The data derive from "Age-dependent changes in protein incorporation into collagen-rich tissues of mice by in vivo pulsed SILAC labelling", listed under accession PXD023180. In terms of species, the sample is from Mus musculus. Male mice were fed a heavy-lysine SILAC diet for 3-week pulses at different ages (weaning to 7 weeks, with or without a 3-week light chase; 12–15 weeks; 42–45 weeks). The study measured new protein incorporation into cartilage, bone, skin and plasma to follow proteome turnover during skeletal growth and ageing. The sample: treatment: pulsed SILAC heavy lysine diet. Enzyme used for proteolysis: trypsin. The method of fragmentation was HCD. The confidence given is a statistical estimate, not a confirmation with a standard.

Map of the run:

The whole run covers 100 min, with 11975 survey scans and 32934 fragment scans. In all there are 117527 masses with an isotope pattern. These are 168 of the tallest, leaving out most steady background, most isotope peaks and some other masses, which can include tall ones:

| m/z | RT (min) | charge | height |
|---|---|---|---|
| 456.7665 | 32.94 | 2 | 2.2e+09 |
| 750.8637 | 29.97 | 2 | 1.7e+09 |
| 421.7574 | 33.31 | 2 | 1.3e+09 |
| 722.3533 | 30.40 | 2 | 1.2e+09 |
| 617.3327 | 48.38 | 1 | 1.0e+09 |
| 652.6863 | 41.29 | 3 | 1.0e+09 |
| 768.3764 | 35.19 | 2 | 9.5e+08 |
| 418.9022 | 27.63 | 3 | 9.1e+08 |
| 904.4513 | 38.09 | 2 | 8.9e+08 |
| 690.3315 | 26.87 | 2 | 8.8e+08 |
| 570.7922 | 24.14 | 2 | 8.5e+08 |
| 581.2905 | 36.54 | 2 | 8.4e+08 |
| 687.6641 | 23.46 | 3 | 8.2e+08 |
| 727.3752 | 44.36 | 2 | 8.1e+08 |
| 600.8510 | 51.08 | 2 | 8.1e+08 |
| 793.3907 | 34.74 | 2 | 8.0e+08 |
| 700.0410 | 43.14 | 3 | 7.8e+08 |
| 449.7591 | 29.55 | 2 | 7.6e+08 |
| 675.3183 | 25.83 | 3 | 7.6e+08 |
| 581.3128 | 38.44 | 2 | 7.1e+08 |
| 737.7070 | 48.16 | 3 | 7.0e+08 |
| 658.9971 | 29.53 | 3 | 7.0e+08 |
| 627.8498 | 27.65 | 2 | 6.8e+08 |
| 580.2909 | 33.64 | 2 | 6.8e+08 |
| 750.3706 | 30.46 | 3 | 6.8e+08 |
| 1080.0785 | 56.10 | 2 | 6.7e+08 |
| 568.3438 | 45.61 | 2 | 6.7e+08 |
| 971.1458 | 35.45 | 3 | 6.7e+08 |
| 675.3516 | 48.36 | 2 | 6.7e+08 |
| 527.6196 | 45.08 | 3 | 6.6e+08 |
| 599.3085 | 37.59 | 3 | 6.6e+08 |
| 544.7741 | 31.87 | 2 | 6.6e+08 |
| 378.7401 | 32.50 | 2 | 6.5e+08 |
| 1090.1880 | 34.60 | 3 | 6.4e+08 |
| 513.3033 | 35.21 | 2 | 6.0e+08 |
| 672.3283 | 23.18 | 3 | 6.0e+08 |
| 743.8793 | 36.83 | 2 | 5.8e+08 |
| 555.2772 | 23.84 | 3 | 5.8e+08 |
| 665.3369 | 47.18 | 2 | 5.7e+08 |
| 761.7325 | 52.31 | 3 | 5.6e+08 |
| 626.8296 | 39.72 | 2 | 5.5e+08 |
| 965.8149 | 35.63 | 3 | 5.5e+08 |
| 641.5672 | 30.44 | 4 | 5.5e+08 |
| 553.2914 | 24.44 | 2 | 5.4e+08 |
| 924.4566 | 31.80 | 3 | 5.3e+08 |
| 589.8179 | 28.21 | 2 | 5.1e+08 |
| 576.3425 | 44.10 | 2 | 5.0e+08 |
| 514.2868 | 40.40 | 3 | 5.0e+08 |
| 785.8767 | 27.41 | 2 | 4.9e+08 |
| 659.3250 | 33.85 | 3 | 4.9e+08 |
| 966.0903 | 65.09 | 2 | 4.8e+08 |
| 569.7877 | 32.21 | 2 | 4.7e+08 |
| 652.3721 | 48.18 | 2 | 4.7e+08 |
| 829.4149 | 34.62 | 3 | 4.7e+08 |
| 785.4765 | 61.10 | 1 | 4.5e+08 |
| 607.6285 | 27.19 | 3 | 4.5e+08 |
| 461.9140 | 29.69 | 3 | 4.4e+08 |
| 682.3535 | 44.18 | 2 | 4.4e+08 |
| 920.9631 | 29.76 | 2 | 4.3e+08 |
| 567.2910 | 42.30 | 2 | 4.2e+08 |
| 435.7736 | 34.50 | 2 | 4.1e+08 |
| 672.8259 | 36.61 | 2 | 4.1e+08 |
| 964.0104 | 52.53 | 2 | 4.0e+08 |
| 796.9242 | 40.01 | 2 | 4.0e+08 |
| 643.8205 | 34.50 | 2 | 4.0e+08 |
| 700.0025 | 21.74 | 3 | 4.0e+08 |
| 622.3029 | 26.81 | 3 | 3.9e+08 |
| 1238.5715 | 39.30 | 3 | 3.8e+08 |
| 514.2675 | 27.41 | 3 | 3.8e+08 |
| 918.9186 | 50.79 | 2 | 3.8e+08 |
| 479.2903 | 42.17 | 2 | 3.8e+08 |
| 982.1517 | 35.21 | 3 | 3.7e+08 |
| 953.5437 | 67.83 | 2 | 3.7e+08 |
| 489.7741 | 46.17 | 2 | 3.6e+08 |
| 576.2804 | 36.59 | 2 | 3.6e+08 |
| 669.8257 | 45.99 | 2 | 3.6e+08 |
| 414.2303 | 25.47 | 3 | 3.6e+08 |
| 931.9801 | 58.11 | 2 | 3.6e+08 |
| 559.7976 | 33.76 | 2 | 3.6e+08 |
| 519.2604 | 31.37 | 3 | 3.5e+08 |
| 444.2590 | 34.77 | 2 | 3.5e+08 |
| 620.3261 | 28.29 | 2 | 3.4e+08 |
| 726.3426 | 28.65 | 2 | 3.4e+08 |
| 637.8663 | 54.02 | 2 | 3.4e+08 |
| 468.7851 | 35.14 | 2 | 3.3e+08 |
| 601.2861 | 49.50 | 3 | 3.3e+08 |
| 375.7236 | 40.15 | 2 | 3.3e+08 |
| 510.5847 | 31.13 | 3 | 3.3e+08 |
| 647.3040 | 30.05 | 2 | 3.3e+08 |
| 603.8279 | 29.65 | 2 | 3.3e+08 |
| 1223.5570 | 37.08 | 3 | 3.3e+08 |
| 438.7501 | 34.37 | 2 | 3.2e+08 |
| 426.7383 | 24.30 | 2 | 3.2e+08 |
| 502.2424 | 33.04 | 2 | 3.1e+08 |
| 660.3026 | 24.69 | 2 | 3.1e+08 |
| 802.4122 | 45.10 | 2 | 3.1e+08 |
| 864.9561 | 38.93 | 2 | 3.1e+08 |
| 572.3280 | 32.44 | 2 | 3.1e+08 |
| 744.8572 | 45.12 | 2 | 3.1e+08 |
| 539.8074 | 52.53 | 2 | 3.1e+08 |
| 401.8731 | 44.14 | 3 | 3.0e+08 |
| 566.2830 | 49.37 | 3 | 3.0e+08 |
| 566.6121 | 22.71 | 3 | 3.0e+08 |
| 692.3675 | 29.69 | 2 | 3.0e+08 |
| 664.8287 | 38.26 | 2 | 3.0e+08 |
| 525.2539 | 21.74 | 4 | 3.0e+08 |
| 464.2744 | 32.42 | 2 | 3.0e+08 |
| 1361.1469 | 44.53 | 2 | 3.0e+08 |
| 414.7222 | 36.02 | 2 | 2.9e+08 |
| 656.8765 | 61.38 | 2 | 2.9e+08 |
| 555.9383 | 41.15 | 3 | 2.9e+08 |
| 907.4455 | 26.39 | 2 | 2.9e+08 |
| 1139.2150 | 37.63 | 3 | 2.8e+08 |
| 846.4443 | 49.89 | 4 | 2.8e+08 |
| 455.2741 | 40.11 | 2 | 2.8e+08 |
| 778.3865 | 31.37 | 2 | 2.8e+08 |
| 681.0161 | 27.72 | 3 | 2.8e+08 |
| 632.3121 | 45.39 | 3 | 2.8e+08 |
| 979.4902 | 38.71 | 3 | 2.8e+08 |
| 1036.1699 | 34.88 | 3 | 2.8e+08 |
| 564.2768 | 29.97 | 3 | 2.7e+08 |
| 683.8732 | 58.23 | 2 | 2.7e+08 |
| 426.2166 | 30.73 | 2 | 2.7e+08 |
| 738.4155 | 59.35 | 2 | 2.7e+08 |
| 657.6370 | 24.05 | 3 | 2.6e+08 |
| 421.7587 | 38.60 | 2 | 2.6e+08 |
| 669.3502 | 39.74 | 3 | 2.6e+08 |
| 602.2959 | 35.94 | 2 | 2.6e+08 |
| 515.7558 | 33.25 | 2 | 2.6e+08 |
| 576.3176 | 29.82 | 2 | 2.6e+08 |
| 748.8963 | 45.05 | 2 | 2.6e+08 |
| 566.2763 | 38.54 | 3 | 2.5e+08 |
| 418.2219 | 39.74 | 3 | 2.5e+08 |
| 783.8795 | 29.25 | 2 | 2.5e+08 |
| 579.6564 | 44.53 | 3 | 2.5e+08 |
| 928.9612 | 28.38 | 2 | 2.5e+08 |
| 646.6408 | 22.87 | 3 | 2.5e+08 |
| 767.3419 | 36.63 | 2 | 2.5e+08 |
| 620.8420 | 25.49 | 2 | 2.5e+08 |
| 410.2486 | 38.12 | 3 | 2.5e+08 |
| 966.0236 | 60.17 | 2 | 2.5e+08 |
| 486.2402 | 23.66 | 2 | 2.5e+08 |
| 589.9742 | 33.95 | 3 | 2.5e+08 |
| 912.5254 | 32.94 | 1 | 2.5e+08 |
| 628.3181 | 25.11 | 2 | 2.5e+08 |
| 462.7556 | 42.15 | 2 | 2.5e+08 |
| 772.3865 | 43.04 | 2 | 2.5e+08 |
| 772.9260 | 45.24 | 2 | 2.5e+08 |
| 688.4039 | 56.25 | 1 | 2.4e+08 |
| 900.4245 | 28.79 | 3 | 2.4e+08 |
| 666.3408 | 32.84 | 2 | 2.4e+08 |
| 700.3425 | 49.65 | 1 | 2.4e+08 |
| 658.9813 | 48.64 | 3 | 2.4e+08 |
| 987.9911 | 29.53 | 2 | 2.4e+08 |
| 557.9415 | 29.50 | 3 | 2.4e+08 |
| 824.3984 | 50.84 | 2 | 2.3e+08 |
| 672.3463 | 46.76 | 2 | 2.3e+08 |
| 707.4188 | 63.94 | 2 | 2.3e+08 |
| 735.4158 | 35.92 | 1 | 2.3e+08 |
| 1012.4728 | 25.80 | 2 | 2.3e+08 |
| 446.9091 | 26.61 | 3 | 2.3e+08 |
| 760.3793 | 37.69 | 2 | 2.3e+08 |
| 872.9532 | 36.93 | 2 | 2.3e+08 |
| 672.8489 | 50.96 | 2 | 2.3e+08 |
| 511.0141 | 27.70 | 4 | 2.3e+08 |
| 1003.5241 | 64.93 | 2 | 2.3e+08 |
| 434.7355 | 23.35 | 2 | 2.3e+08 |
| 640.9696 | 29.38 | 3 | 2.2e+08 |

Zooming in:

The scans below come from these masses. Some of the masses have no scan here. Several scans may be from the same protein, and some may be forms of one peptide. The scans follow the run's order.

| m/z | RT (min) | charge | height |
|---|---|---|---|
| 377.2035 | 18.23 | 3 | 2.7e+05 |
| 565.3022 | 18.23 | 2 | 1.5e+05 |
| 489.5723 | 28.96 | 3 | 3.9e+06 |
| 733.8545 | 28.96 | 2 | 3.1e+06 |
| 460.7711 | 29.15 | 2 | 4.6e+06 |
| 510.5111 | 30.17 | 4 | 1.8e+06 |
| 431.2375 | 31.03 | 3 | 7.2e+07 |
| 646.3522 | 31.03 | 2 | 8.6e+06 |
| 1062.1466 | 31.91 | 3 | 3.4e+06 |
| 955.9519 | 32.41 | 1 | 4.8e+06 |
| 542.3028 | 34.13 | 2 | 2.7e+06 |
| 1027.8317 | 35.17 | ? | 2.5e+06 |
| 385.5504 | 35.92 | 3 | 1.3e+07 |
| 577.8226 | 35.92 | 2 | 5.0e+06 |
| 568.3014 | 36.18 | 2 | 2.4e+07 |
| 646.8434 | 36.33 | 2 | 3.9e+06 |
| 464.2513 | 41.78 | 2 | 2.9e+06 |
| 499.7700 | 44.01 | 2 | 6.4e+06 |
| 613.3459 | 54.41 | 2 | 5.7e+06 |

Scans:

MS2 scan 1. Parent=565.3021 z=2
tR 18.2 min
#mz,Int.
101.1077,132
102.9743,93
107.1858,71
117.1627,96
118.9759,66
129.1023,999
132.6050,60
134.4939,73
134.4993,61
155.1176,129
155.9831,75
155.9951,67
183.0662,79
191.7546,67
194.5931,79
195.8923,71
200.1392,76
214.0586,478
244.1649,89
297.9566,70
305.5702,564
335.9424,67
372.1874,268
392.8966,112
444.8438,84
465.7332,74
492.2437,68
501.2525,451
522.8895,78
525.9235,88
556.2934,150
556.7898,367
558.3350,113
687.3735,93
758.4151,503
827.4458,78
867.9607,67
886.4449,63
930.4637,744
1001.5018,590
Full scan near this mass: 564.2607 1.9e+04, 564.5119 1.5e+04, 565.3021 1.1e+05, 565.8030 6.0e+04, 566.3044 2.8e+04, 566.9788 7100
Peptide: KAGDAESRAPK
ID confidence: very high
Ion assignments:
ion	m/z
a1	101.1077
y1-H2O	129.1023
b2	200.1392
y2	244.1649
b4	372.1874
y9(2+)	465.7332
b10(2+)	492.2437
y10(2+)	501.2525
parent-H2O(2+)	556.2934
parent-NH3(2+)	556.7898
y5	558.3350
y6	687.3735
y7	758.4151
b9	886.4449
y9	930.4637
y10	1001.5018

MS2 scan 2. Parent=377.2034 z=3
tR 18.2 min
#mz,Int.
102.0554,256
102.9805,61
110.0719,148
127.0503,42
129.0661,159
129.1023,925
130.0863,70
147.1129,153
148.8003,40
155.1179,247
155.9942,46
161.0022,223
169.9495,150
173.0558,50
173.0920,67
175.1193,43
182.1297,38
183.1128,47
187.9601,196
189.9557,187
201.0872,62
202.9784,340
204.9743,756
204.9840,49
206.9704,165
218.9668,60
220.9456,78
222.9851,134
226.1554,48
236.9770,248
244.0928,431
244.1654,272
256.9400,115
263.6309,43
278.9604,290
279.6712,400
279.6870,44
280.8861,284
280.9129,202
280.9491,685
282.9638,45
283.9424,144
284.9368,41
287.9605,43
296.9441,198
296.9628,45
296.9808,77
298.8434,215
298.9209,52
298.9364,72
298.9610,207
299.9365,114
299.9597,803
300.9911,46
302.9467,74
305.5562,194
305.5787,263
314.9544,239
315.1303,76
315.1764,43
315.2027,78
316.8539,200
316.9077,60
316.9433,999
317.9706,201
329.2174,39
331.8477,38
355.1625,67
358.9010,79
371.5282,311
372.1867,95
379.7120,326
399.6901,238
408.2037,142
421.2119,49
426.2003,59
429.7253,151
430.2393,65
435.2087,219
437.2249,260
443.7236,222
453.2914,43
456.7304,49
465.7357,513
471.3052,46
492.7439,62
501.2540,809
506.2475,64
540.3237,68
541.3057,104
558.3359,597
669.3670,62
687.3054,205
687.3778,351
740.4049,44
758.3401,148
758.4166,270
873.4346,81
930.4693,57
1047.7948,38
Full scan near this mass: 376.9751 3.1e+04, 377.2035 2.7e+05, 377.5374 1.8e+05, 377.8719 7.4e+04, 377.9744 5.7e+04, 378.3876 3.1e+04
Same neutral mass as scan 1, in a different charge state and at about the same time. Shared peaks include scan 1's b4, y2, y5, y6, y7, y9, y9(2+) and y10(2+).
Peptide: KAGDAESRAPK
ID confidence: very high
Ion assignments:
ion	m/z
E immonium	102.0554
y1-H2O	129.1023
y1-NH3	130.0863
y1	147.1129
b2-H2O	182.1297
b2-NH3	183.1128
y2-H2O	226.1554
int AGD	244.0928
y2	244.1654
y5(2+)	279.6712
int AGDA	315.1303
int SRA	315.1764
y3	315.2027
b4-NH3	355.1625
parent-NH3(3+)	371.5282
b4	372.1867
y7(2+)	379.7120
b8-NH3(2+)	399.6901
b8(2+)	408.2037
b5-NH3	426.2003
b9-NH3(2+)	435.2087
y8(2+)	437.2249
b9(2+)	443.7236
y4-H2O	453.2914
y9-H2O(2+)	456.7304
y9(2+)	465.7357
y4	471.3052
y10-NH3(2+)	492.7439
y10(2+)	501.2540
y5-H2O	540.3237
y5-NH3	541.3057
y5	558.3359
y6-H2O	669.3670
y6	687.3778
y7-H2O	740.4049
y7	758.4166
y8	873.4346
y9	930.4693

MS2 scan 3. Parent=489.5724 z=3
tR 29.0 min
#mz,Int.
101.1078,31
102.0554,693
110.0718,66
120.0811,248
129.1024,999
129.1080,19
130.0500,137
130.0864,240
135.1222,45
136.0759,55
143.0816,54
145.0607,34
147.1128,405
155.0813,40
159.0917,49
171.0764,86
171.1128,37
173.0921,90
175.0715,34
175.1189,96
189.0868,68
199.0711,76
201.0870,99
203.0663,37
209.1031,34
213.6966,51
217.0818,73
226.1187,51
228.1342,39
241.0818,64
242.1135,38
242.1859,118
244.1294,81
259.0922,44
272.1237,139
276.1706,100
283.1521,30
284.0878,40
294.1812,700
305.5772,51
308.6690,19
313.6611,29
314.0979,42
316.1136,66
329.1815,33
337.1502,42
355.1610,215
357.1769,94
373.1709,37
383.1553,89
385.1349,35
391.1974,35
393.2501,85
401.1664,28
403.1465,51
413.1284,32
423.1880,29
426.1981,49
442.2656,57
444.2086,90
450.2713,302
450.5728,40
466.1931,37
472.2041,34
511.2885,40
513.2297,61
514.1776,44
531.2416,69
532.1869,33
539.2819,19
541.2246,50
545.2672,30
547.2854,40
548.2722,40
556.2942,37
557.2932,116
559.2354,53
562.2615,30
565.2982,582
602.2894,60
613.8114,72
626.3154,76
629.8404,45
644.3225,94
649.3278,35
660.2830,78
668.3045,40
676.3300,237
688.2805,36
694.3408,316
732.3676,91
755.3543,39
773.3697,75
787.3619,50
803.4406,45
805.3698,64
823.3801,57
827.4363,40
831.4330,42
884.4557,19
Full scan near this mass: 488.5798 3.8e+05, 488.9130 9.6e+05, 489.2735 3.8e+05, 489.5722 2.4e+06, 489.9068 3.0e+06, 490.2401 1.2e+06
Peptide: IKAEDSEEN(+0.98)GVFK
ID confidence: very high
Ion assignments:
ion	m/z
K immonium	101.1078
E immonium	102.0554
F immonium	120.0811
y1-H2O	129.1024
y1-NH3	130.0864
y1	147.1128
int AE-CO	173.0921
int DS-CO	175.0715
int SE-CO	189.0868
int SE-H2O	199.0711
int AE	201.0870
int DS	203.0663
int SE	217.0818
int EE-H2O	241.0818
b2	242.1859
int EE	259.0922
int N(+0.98)GV	272.1237
y2-H2O	276.1706
y5(2+)	283.1521
y2	294.1812
b6-H2O(2+)	313.6611
int AED	316.1136
int KAE	329.1815
y3	393.2501
int EN(+0.98)GV	401.1664
int AEDS	403.1465
b4	442.2656
int KAED	444.2086
y4	450.2713
y9(2+)	513.2297
b5-H2O	539.2819
y5-NH3	548.2722
b5	557.2932
y5	565.2982
b6-H2O	626.3154
b6	644.3225
y12-H2O(2+)	668.3045
y6-H2O	676.3300
y6	694.3408
b7-H2O	755.3543
b7	773.3697
y7-H2O	805.3698
y7	823.3801

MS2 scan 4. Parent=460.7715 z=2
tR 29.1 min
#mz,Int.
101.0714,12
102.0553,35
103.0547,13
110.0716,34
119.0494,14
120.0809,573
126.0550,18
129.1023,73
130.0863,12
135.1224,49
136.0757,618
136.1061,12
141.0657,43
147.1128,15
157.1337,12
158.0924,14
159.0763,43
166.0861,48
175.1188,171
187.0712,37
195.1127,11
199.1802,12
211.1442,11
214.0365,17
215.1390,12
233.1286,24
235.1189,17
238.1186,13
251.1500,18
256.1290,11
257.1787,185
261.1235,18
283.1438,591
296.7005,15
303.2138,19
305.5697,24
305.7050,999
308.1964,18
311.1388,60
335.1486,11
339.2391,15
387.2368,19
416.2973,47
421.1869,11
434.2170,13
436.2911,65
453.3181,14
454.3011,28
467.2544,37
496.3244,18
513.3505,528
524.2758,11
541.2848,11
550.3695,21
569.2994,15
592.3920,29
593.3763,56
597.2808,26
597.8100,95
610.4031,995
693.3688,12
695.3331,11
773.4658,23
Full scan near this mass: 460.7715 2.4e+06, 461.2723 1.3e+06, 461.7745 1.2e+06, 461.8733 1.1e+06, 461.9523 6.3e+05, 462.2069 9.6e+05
Peptide: FYPPLKR
ID confidence: very high
Ion assignments:
ion	m/z
F immonium	120.0809
Y immonium	136.0757
y1-NH3	158.0924
y1	175.1188
int PP	195.1127
int PL	211.1442
int YP-CO	233.1286
y4(2+)	257.1787
int YP	261.1235
a2	283.1438
y2	303.2138
y5(2+)	305.7050
int PPL	308.1964
b2	311.1388
int PLK	339.2391
y6(2+)	387.2368
y3	416.2973
int PPLK	436.2911
y4-NH3	496.3244
y4	513.3505
y5-NH3	593.3763
y5	610.4031
y6	773.4658

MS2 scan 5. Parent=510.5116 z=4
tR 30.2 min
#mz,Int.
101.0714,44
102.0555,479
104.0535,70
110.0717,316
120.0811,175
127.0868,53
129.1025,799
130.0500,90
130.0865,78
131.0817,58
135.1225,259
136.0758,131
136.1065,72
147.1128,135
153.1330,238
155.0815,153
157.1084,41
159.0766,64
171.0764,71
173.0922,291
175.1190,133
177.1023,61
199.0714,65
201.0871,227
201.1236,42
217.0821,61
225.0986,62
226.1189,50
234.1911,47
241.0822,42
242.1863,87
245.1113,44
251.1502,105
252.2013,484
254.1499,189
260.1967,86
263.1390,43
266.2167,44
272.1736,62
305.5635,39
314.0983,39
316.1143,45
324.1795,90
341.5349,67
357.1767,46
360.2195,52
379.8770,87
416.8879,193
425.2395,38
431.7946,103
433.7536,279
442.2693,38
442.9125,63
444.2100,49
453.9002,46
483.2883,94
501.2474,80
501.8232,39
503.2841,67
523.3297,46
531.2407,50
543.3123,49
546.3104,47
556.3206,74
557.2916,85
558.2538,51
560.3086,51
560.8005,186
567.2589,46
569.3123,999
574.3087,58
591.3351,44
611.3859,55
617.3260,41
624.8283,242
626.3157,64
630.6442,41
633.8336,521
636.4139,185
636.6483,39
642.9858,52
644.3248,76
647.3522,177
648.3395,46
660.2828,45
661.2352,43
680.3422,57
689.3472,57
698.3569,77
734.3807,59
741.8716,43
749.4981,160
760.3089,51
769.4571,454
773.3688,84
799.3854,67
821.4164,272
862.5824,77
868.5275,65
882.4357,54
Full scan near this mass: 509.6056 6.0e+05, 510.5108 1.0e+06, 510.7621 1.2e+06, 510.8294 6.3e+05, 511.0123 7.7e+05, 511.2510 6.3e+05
Relative to scan 3, this peptide measures about 572.32 Da heavier. Recurring here: scan 3's b2, b4, b5, b6 and b7. Shifted by that mass, divided by the ion's charge: scan 3's y5(2+) to 569.3123 (y9(2+) here), y9(2+) to 799.3854 (y13(2+) here).
Peptide: IKAEDSEEN(+0.98)GVFKYRPR
ID confidence: high
Ion assignments:
ion	m/z
E immonium	102.0555
F immonium	120.0811
Y immonium	136.0758
y1-H2O	157.1084
y1	175.1190
b2	242.1863
y2	272.1736
int AED	316.1143
y8(3+)	341.5349
y5(2+)	360.2195
y9(3+)	379.8770
b4-NH3	425.2395
y6(2+)	433.7536
b4	442.2693
int KAED	444.2100
y7(2+)	483.2883
y8-NH3(2+)	503.2841
b5	557.2916
y9-NH3(2+)	560.8005
y9(2+)	569.3123
y4-NH3	574.3087
y4	591.3351
y10-H2O(2+)	624.8283
b6-H2O	626.3157
y10(2+)	633.8336
b6	644.3248
parent(3+)	680.3422
y11-H2O(2+)	689.3472
y11(2+)	698.3569
y12(2+)	741.8716
b7	773.3688
y13(2+)	799.3854

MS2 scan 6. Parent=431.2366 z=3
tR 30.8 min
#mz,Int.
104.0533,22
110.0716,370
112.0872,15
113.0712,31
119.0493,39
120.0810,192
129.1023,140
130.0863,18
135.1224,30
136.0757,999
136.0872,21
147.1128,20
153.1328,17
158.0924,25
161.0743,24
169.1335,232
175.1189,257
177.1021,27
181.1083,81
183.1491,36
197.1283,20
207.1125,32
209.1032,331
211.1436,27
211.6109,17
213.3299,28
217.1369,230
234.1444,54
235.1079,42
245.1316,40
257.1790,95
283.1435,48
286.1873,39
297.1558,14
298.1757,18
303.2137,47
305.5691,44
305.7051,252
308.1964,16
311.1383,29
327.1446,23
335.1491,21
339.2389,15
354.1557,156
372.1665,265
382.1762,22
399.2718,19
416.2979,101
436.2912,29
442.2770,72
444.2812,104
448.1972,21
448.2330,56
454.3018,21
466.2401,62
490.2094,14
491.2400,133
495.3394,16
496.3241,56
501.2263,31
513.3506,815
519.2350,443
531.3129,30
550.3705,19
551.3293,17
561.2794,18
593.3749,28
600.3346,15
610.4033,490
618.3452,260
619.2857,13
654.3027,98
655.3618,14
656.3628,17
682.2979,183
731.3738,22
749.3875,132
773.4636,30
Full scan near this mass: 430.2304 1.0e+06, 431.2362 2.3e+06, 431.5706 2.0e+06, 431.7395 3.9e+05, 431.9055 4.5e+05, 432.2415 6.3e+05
Relative to scan 4, this peptide measures about 371.16 Da heavier. The peaks in common include scan 4's y1, y2, y3, y4, y4(2+), y5, y5(2+) and y6. Shifted by that mass: scan 4's b2 to 682.2979 (b5 here).
Peptide: HAYFYPPLKR
ID confidence: very high
Ion assignments:
ion	m/z
H immonium	110.0716
R-NH3 immonium	112.0872
F immonium	120.0810
Y immonium	136.0757
y1-NH3	158.0924
y1	175.1189
a2	181.1083
int PL-CO	183.1491
int AY-CO	207.1125
b2	209.1032
int PL	211.1436
int AY	235.1079
y4(2+)	257.1790
int YF-CO	283.1435
y2-NH3	286.1873
y2	303.2137
y5(2+)	305.7051
int PPL	308.1964
int YF	311.1383
int PLK	339.2389
b3-H2O	354.1557
b3	372.1665
int AYF	382.1762
y3-NH3	399.2718
y3	416.2979
int PPLK	436.2912
a4	491.2400
y4-H2O	495.3394
y4-NH3	496.3241
b4-H2O	501.2263
y4	513.3506
b4	519.2350
y5-NH3	593.3749
y5	610.4033
a5	654.3027
b5	682.2979
y6	773.4636

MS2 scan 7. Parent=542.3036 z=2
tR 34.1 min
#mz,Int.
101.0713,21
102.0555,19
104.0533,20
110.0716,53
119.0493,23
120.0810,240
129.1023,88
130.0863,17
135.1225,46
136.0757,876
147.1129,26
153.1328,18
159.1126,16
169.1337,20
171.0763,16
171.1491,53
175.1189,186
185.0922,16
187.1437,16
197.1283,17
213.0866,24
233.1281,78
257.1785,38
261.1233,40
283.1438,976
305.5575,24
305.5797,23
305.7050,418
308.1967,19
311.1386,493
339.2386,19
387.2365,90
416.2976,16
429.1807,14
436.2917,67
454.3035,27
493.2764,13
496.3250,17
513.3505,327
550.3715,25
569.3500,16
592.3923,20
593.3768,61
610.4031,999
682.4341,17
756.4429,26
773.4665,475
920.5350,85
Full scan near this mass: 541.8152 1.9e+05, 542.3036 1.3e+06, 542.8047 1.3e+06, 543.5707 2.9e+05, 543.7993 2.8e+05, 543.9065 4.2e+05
Against scan 4, this peptide measures about 163.06 Da heavier. Recurring here: scan 4's y1, y3, y4, y4(2+), y5, y5(2+), y6 and y6(2+).
Peptide: YFYPPLKR
ID confidence: very high
Ion assignments:
ion	m/z
F immonium	120.0810
Y immonium	136.0757
y1	175.1189
int YP-CO	233.1281
y4(2+)	257.1785
int YP	261.1233
a2	283.1438
y5(2+)	305.7050
int PPL	308.1967
b2	311.1386
int PLK	339.2386
y6(2+)	387.2365
y3	416.2976
int PPLK	436.2917
y4-NH3	496.3250
y4	513.3505
y5-NH3	593.3768
y5	610.4031
y6-NH3	756.4429
y6	773.4665
y7	920.5350

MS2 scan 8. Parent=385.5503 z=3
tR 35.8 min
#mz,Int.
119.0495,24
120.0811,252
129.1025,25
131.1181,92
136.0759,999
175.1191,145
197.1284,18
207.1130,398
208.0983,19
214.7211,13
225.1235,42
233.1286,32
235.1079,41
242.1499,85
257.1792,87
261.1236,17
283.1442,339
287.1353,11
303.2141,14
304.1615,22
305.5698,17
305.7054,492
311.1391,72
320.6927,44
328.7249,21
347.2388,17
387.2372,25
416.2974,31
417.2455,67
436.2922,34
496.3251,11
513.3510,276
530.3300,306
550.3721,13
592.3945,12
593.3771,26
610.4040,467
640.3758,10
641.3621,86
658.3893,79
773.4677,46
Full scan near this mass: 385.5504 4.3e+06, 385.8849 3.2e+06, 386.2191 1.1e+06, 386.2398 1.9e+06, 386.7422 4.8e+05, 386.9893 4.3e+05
Relative to scan 7, this peptide measures about 71.04 Da heavier. Shared peaks include scan 7's y1, y3, y4, y4(2+), y5, y5(2+), y6 and y6(2+).
Peptide: AYFYPPLKR
ID confidence: very high
Ion assignments:
ion	m/z
F immonium	120.0811
Y immonium	136.0759
y1	175.1191
a2	207.1130
int YP-CO	233.1286
b2	235.1079
y4(2+)	257.1792
int YP	261.1236
int YF-CO	283.1442
y2	303.2141
y5(2+)	305.7054
int YF	311.1391
y6(2+)	387.2372
y3	416.2974
int PPLK	436.2922
y4-NH3	496.3251
y4	513.3510
y5-NH3	593.3771
y5	610.4040
y6	773.4677

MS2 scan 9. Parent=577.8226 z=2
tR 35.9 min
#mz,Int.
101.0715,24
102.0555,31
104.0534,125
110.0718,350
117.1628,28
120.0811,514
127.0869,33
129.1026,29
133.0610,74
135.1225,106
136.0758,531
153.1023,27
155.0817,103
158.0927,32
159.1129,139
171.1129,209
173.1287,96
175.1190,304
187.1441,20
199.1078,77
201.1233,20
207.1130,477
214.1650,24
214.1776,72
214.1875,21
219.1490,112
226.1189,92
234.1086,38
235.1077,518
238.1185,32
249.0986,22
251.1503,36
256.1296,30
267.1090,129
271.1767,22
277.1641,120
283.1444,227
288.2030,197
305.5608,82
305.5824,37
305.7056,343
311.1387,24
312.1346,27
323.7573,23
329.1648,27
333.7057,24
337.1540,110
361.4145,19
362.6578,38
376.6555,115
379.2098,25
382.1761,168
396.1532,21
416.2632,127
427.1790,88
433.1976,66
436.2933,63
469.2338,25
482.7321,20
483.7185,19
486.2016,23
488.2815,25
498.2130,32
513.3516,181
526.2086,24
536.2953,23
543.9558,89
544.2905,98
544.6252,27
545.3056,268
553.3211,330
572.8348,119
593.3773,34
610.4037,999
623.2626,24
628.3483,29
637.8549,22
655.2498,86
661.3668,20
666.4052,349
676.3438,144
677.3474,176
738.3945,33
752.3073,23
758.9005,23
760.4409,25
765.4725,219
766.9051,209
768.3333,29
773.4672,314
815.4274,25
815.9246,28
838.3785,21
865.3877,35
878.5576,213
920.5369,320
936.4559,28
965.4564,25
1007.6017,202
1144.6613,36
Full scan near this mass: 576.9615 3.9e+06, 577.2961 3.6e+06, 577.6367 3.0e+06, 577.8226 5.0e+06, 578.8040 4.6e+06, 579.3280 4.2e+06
The same neutral mass as scan 8, in a different charge state and at about the same time. Recurring here: scan 8's b2, y1, y4, y5, y5(2+) and y6.
Peptide: AYFYPPLKR
ID confidence: high
Ion assignments:
ion	m/z
F immonium	120.0811
Y immonium	136.0758
y1-NH3	158.0927
y1	175.1190
a2	207.1130
b2	235.1077
int YF-CO	283.1444
y5(2+)	305.7056
int YF	311.1387
b3	382.1761
int PPLK	436.2933
y4	513.3516
y5-NH3	593.3773
y5	610.4037
y6	773.4672
y7	920.5369

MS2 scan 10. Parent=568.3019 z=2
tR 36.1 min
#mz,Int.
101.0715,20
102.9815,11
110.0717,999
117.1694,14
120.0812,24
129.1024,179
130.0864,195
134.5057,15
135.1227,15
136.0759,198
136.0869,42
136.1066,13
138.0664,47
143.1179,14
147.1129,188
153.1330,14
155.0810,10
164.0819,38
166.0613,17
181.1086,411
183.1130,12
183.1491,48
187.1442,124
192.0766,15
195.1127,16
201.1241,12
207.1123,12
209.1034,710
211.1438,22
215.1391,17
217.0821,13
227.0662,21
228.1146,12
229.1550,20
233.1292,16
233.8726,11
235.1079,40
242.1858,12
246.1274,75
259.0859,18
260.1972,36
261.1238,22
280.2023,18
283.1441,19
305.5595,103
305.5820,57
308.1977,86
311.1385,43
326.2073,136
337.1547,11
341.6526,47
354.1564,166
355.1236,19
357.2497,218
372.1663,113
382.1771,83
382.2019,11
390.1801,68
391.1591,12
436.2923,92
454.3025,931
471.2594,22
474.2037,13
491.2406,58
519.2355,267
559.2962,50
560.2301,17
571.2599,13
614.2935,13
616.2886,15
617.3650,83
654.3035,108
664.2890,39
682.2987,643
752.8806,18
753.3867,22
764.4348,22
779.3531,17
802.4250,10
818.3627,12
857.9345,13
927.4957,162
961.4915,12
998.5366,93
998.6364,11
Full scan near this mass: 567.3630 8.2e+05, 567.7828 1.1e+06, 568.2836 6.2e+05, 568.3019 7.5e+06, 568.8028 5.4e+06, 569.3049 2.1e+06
Compared with scan 6, this peptide measures about 156.10 Da lighter. Recurring here: that scan's b2, b3, b4 and b5. Shifted by that mass: scan 6's y2 to 147.1129 (y1 here), y3 to 260.1972 (y2 here), y4 to 357.2497 (y3 here), y5 to 454.3025 (y4 here), y6 to 617.3650 (y5 here).
Peptide: HAYFYPPLK
ID confidence: very high
Ion assignments:
ion	m/z
H immonium	110.0717
F immonium	120.0812
y1-H2O	129.1024
y1-NH3	130.0864
Y immonium	136.0759
y1	147.1129
a2	181.1086
int PL-CO	183.1491
int PP	195.1127
int AY-CO	207.1123
b2	209.1034
int PL	211.1438
int YP-CO	233.1292
int AY	235.1079
y2-H2O	242.1858
y2	260.1972
int YP	261.1238
int YF-CO	283.1441
int PPL	308.1977
int YF	311.1385
b5(2+)	341.6526
b3-H2O	354.1564
y3	357.2497
b3	372.1663
int AYF	382.1771
b6(2+)	390.1801
y4-H2O	436.2923
y4	454.3025
int YPPL	471.2594
int YFY	474.2037
a4	491.2406
b4	519.2355
parent-H2O(2+)	559.2962
y5	617.3650
a5	654.3035
b5-H2O	664.2890
b5	682.2987
y6	764.4348
b6	779.3531
y7	927.4957
y8	998.5366

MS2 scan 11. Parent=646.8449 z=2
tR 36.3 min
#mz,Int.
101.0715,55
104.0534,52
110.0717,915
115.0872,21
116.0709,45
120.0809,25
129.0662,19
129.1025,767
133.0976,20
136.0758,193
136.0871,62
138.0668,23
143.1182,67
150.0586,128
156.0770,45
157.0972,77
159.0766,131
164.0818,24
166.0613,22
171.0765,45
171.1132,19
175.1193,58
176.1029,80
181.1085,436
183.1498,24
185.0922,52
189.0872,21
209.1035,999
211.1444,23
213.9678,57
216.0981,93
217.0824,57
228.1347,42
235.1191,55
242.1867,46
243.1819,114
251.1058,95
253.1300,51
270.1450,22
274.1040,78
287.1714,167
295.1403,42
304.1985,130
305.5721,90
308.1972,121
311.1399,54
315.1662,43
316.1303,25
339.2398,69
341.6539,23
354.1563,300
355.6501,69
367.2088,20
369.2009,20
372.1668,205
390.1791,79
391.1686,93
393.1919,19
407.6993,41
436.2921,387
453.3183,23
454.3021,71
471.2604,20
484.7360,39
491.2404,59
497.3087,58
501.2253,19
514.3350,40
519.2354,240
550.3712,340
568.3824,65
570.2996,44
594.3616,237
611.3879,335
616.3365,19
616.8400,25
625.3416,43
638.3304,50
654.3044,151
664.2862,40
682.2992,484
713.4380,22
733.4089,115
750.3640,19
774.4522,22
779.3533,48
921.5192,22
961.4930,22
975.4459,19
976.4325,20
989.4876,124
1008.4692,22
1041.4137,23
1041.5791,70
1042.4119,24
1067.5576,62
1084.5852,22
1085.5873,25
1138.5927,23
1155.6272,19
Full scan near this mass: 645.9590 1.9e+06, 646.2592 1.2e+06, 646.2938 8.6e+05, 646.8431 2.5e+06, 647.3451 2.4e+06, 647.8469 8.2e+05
Relative to scan 6, the neutral mass is about 0.99 Da heavier. Shared peaks include scan 6's b2, b3, b4 and b5. Shifted by that mass: scan 6's y1 to 176.1029, y2 to 304.1985, y4 to 514.3350, y5 to 611.3879, y6 to 774.4522.
Peptide: HAYFYPPLKR(+0.98)
ID confidence: high
Ion assignments:
ion	m/z
H immonium	110.0717
F immonium	120.0809
Y immonium	136.0758
y1-NH3	159.0766
y1	176.1029
a2	181.1085
int PL-CO	183.1498
b2	209.1035
int PL	211.1444
int LK	242.1867
y2-NH3	287.1714
y2	304.1985
int PPL	308.1972
int YF	311.1399
int PLK	339.2398
b5(2+)	341.6539
b3-H2O	354.1563
b3	372.1668
b6(2+)	390.1791
int PPLK	436.2921
int YPPL	471.2604
a4	491.2404
y4-NH3	497.3087
b4-H2O	501.2253
y4	514.3350
b4	519.2354
y5-NH3	594.3616
y5	611.3879
parent-NH3(2+)	638.3304
a5	654.3044
b5-H2O	664.2862
b5	682.2992
y6	774.4522
b6	779.3533
y7	921.5192
a8	961.4930
b8	989.4876
y8-NH3	1067.5576
y8	1084.5852
y8 13C	1085.5873
y9-NH3	1138.5927
y9	1155.6272

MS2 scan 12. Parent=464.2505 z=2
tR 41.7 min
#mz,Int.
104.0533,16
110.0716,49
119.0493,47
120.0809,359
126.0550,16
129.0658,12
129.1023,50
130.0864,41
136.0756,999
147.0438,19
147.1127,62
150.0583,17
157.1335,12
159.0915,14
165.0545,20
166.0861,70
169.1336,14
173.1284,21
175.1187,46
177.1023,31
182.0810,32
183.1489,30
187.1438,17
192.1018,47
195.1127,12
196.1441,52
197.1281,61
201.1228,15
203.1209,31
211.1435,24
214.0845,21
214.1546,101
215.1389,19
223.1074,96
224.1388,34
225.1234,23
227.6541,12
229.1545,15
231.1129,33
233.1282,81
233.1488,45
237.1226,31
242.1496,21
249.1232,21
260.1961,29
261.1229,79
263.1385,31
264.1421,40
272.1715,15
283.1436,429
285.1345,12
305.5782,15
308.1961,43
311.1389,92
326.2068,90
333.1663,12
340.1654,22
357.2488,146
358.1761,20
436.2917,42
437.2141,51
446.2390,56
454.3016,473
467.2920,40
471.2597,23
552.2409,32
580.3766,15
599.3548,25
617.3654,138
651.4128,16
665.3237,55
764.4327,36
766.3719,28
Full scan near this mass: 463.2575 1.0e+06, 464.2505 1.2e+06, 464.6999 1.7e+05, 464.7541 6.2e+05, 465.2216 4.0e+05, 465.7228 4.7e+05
Relative to scan 7, the neutral mass is about 156.11 Da lighter. Recurring here: that scan's b2. Moved by the same mass, divided by the ion's charge: scan 7's y3 to 260.1961 (y2 here), y4 to 357.2488 (y3 here), y5 to 454.3016 (y4 here), y5(2+) to 227.6541 (y4(2+) here), y6 to 617.3654 (y5 here).
Peptide: YFYPPLK
ID confidence: very high
Ion assignments:
ion	m/z
F immonium	120.0809
y1-H2O	129.1023
y1-NH3	130.0864
Y immonium	136.0756
y1	147.1127
int PL-CO	183.1489
int PP	195.1127
int PL	211.1435
y4(2+)	227.6541
int YP-CO	233.1282
y2	260.1961
int YP	261.1229
a2	283.1436
int PPL	308.1961
b2	311.1389
y3	357.2488
int YPP	358.1761
y4-H2O	436.2917
y4	454.3016
int YPPL	471.2597
y5	617.3654
y6	764.4327

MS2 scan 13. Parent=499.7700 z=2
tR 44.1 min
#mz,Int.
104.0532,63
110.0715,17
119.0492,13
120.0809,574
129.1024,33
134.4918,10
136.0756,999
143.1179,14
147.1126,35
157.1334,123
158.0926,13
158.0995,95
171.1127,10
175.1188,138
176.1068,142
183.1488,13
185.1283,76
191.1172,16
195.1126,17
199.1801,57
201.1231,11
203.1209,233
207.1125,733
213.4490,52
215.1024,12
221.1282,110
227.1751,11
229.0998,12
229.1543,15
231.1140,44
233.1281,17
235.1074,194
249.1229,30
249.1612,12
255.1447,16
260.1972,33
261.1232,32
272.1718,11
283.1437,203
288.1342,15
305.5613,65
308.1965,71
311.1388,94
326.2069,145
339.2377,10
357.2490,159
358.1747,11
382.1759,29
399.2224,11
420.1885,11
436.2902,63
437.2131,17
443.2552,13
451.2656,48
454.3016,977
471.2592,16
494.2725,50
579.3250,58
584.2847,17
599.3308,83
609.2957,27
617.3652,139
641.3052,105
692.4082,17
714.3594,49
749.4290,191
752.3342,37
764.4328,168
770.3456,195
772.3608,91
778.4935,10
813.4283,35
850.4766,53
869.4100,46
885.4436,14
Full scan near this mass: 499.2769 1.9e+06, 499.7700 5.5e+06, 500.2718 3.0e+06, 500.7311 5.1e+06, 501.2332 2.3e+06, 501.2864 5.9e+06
Relative to scan 12, this peptide measures about 71.04 Da heavier. Recurring here: scan 12's y1, y2, y3, y4, y5 and y6. Shifted by that mass: scan 12's b2 to 382.1759 (b3 here).
Peptide: AYFYPPLK
ID confidence: very high
Ion assignments:
ion	m/z
F immonium	120.0809
y1-H2O	129.1024
Y immonium	136.0756
y1	147.1126
int PP	195.1126
a2	207.1125
int YP-CO	233.1281
b2	235.1074
y2	260.1972
int YP	261.1232
int YF-CO	283.1437
int PPL	308.1965
int YF	311.1388
y3-H2O	339.2377
y3	357.2490
int YPP	358.1747
b3	382.1759
y4-H2O	436.2902
y4	454.3016
int YPPL	471.2592
y5	617.3652
y6	764.4328

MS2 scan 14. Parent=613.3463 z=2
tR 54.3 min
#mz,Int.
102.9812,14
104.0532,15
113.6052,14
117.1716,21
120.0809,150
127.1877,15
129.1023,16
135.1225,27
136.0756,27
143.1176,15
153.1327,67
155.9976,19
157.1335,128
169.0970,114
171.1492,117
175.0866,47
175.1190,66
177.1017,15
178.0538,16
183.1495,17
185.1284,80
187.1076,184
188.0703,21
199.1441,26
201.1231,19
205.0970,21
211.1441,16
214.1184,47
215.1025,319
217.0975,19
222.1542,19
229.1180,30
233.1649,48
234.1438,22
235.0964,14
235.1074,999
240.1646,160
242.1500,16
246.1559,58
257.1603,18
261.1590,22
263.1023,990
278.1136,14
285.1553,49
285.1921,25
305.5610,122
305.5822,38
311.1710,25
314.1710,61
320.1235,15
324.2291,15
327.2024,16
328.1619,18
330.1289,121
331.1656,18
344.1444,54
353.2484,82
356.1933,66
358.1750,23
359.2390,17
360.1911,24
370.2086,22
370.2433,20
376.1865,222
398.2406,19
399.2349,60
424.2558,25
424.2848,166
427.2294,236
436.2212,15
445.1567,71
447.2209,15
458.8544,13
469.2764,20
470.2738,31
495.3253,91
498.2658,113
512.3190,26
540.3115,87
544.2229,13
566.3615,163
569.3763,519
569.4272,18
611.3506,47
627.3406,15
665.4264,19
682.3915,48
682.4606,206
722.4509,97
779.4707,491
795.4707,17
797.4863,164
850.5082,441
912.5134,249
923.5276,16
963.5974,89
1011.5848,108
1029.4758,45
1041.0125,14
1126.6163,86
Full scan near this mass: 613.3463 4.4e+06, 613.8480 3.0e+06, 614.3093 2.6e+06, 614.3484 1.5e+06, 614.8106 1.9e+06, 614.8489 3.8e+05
Peptide: DFLAGGVAAAISK(+6.02)
ID confidence: very high
Ion assignments:
ion	m/z
F immonium	120.0809
y1-H2O	135.1225
y1	153.1327
int LA-CO	157.1335
int LA	185.1284
int IS	201.1231
int GGV	214.1184
y2-H2O	222.1542
int FL-CO	233.1649
a2	235.1074
y2	240.1646
int LAG	242.1500
int FL	261.1590
b2	263.1023
int AGGV	285.1553
int AAAI	327.2024
y3	353.2484
b3-H2O	358.1750
b3	376.1865
y4	424.2848
b4	447.2209
y5	495.3253
y6	566.3615
y7	665.4264
y8	722.4509
y9	779.4707
y10	850.5082
y11	963.5974

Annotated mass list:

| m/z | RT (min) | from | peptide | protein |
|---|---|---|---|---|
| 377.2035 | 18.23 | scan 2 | KAGDAESRAPK | Ibsp |
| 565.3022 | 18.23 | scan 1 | KAGDAESRAPK | Ibsp |
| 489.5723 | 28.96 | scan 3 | IKAEDSEEN(+0.98)GVFK | Ibsp |
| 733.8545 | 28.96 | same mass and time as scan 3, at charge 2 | IKAEDSEEN(+0.98)GVFK | Ibsp |
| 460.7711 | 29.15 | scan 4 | FYPPLKR | Ibsp |
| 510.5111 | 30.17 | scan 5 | IKAEDSEEN(+0.98)GVFKYRPR | Ibsp |
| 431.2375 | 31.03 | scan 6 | HAYFYPPLKR | Ibsp |
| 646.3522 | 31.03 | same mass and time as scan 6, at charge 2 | HAYFYPPLKR | Ibsp |
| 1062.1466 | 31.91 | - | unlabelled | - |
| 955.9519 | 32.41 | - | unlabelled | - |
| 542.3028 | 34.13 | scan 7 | YFYPPLKR | Ibsp |
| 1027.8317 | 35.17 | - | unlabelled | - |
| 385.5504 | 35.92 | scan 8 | AYFYPPLKR | Ibsp |
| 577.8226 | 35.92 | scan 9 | AYFYPPLKR | Ibsp |
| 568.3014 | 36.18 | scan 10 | HAYFYPPLK | Ibsp |
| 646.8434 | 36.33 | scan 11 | HAYFYPPLKR(+0.98) | Ibsp |
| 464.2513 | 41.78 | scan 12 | YFYPPLK | Ibsp |
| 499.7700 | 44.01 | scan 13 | AYFYPPLK | Ibsp |
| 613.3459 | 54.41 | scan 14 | DFLAGGVAAAISK(+6.02) | Slc25a5 |

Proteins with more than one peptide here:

- Scans 1, 2, 3, 4, 5, 6, 7, 8, 9, 10, 11, 12 and 13: 10 peptides of Integrin-binding sialoprotein (Ibsp, Q61711). These scans cover residues 26-42, 48-57 and 141-151 of its 324 residues.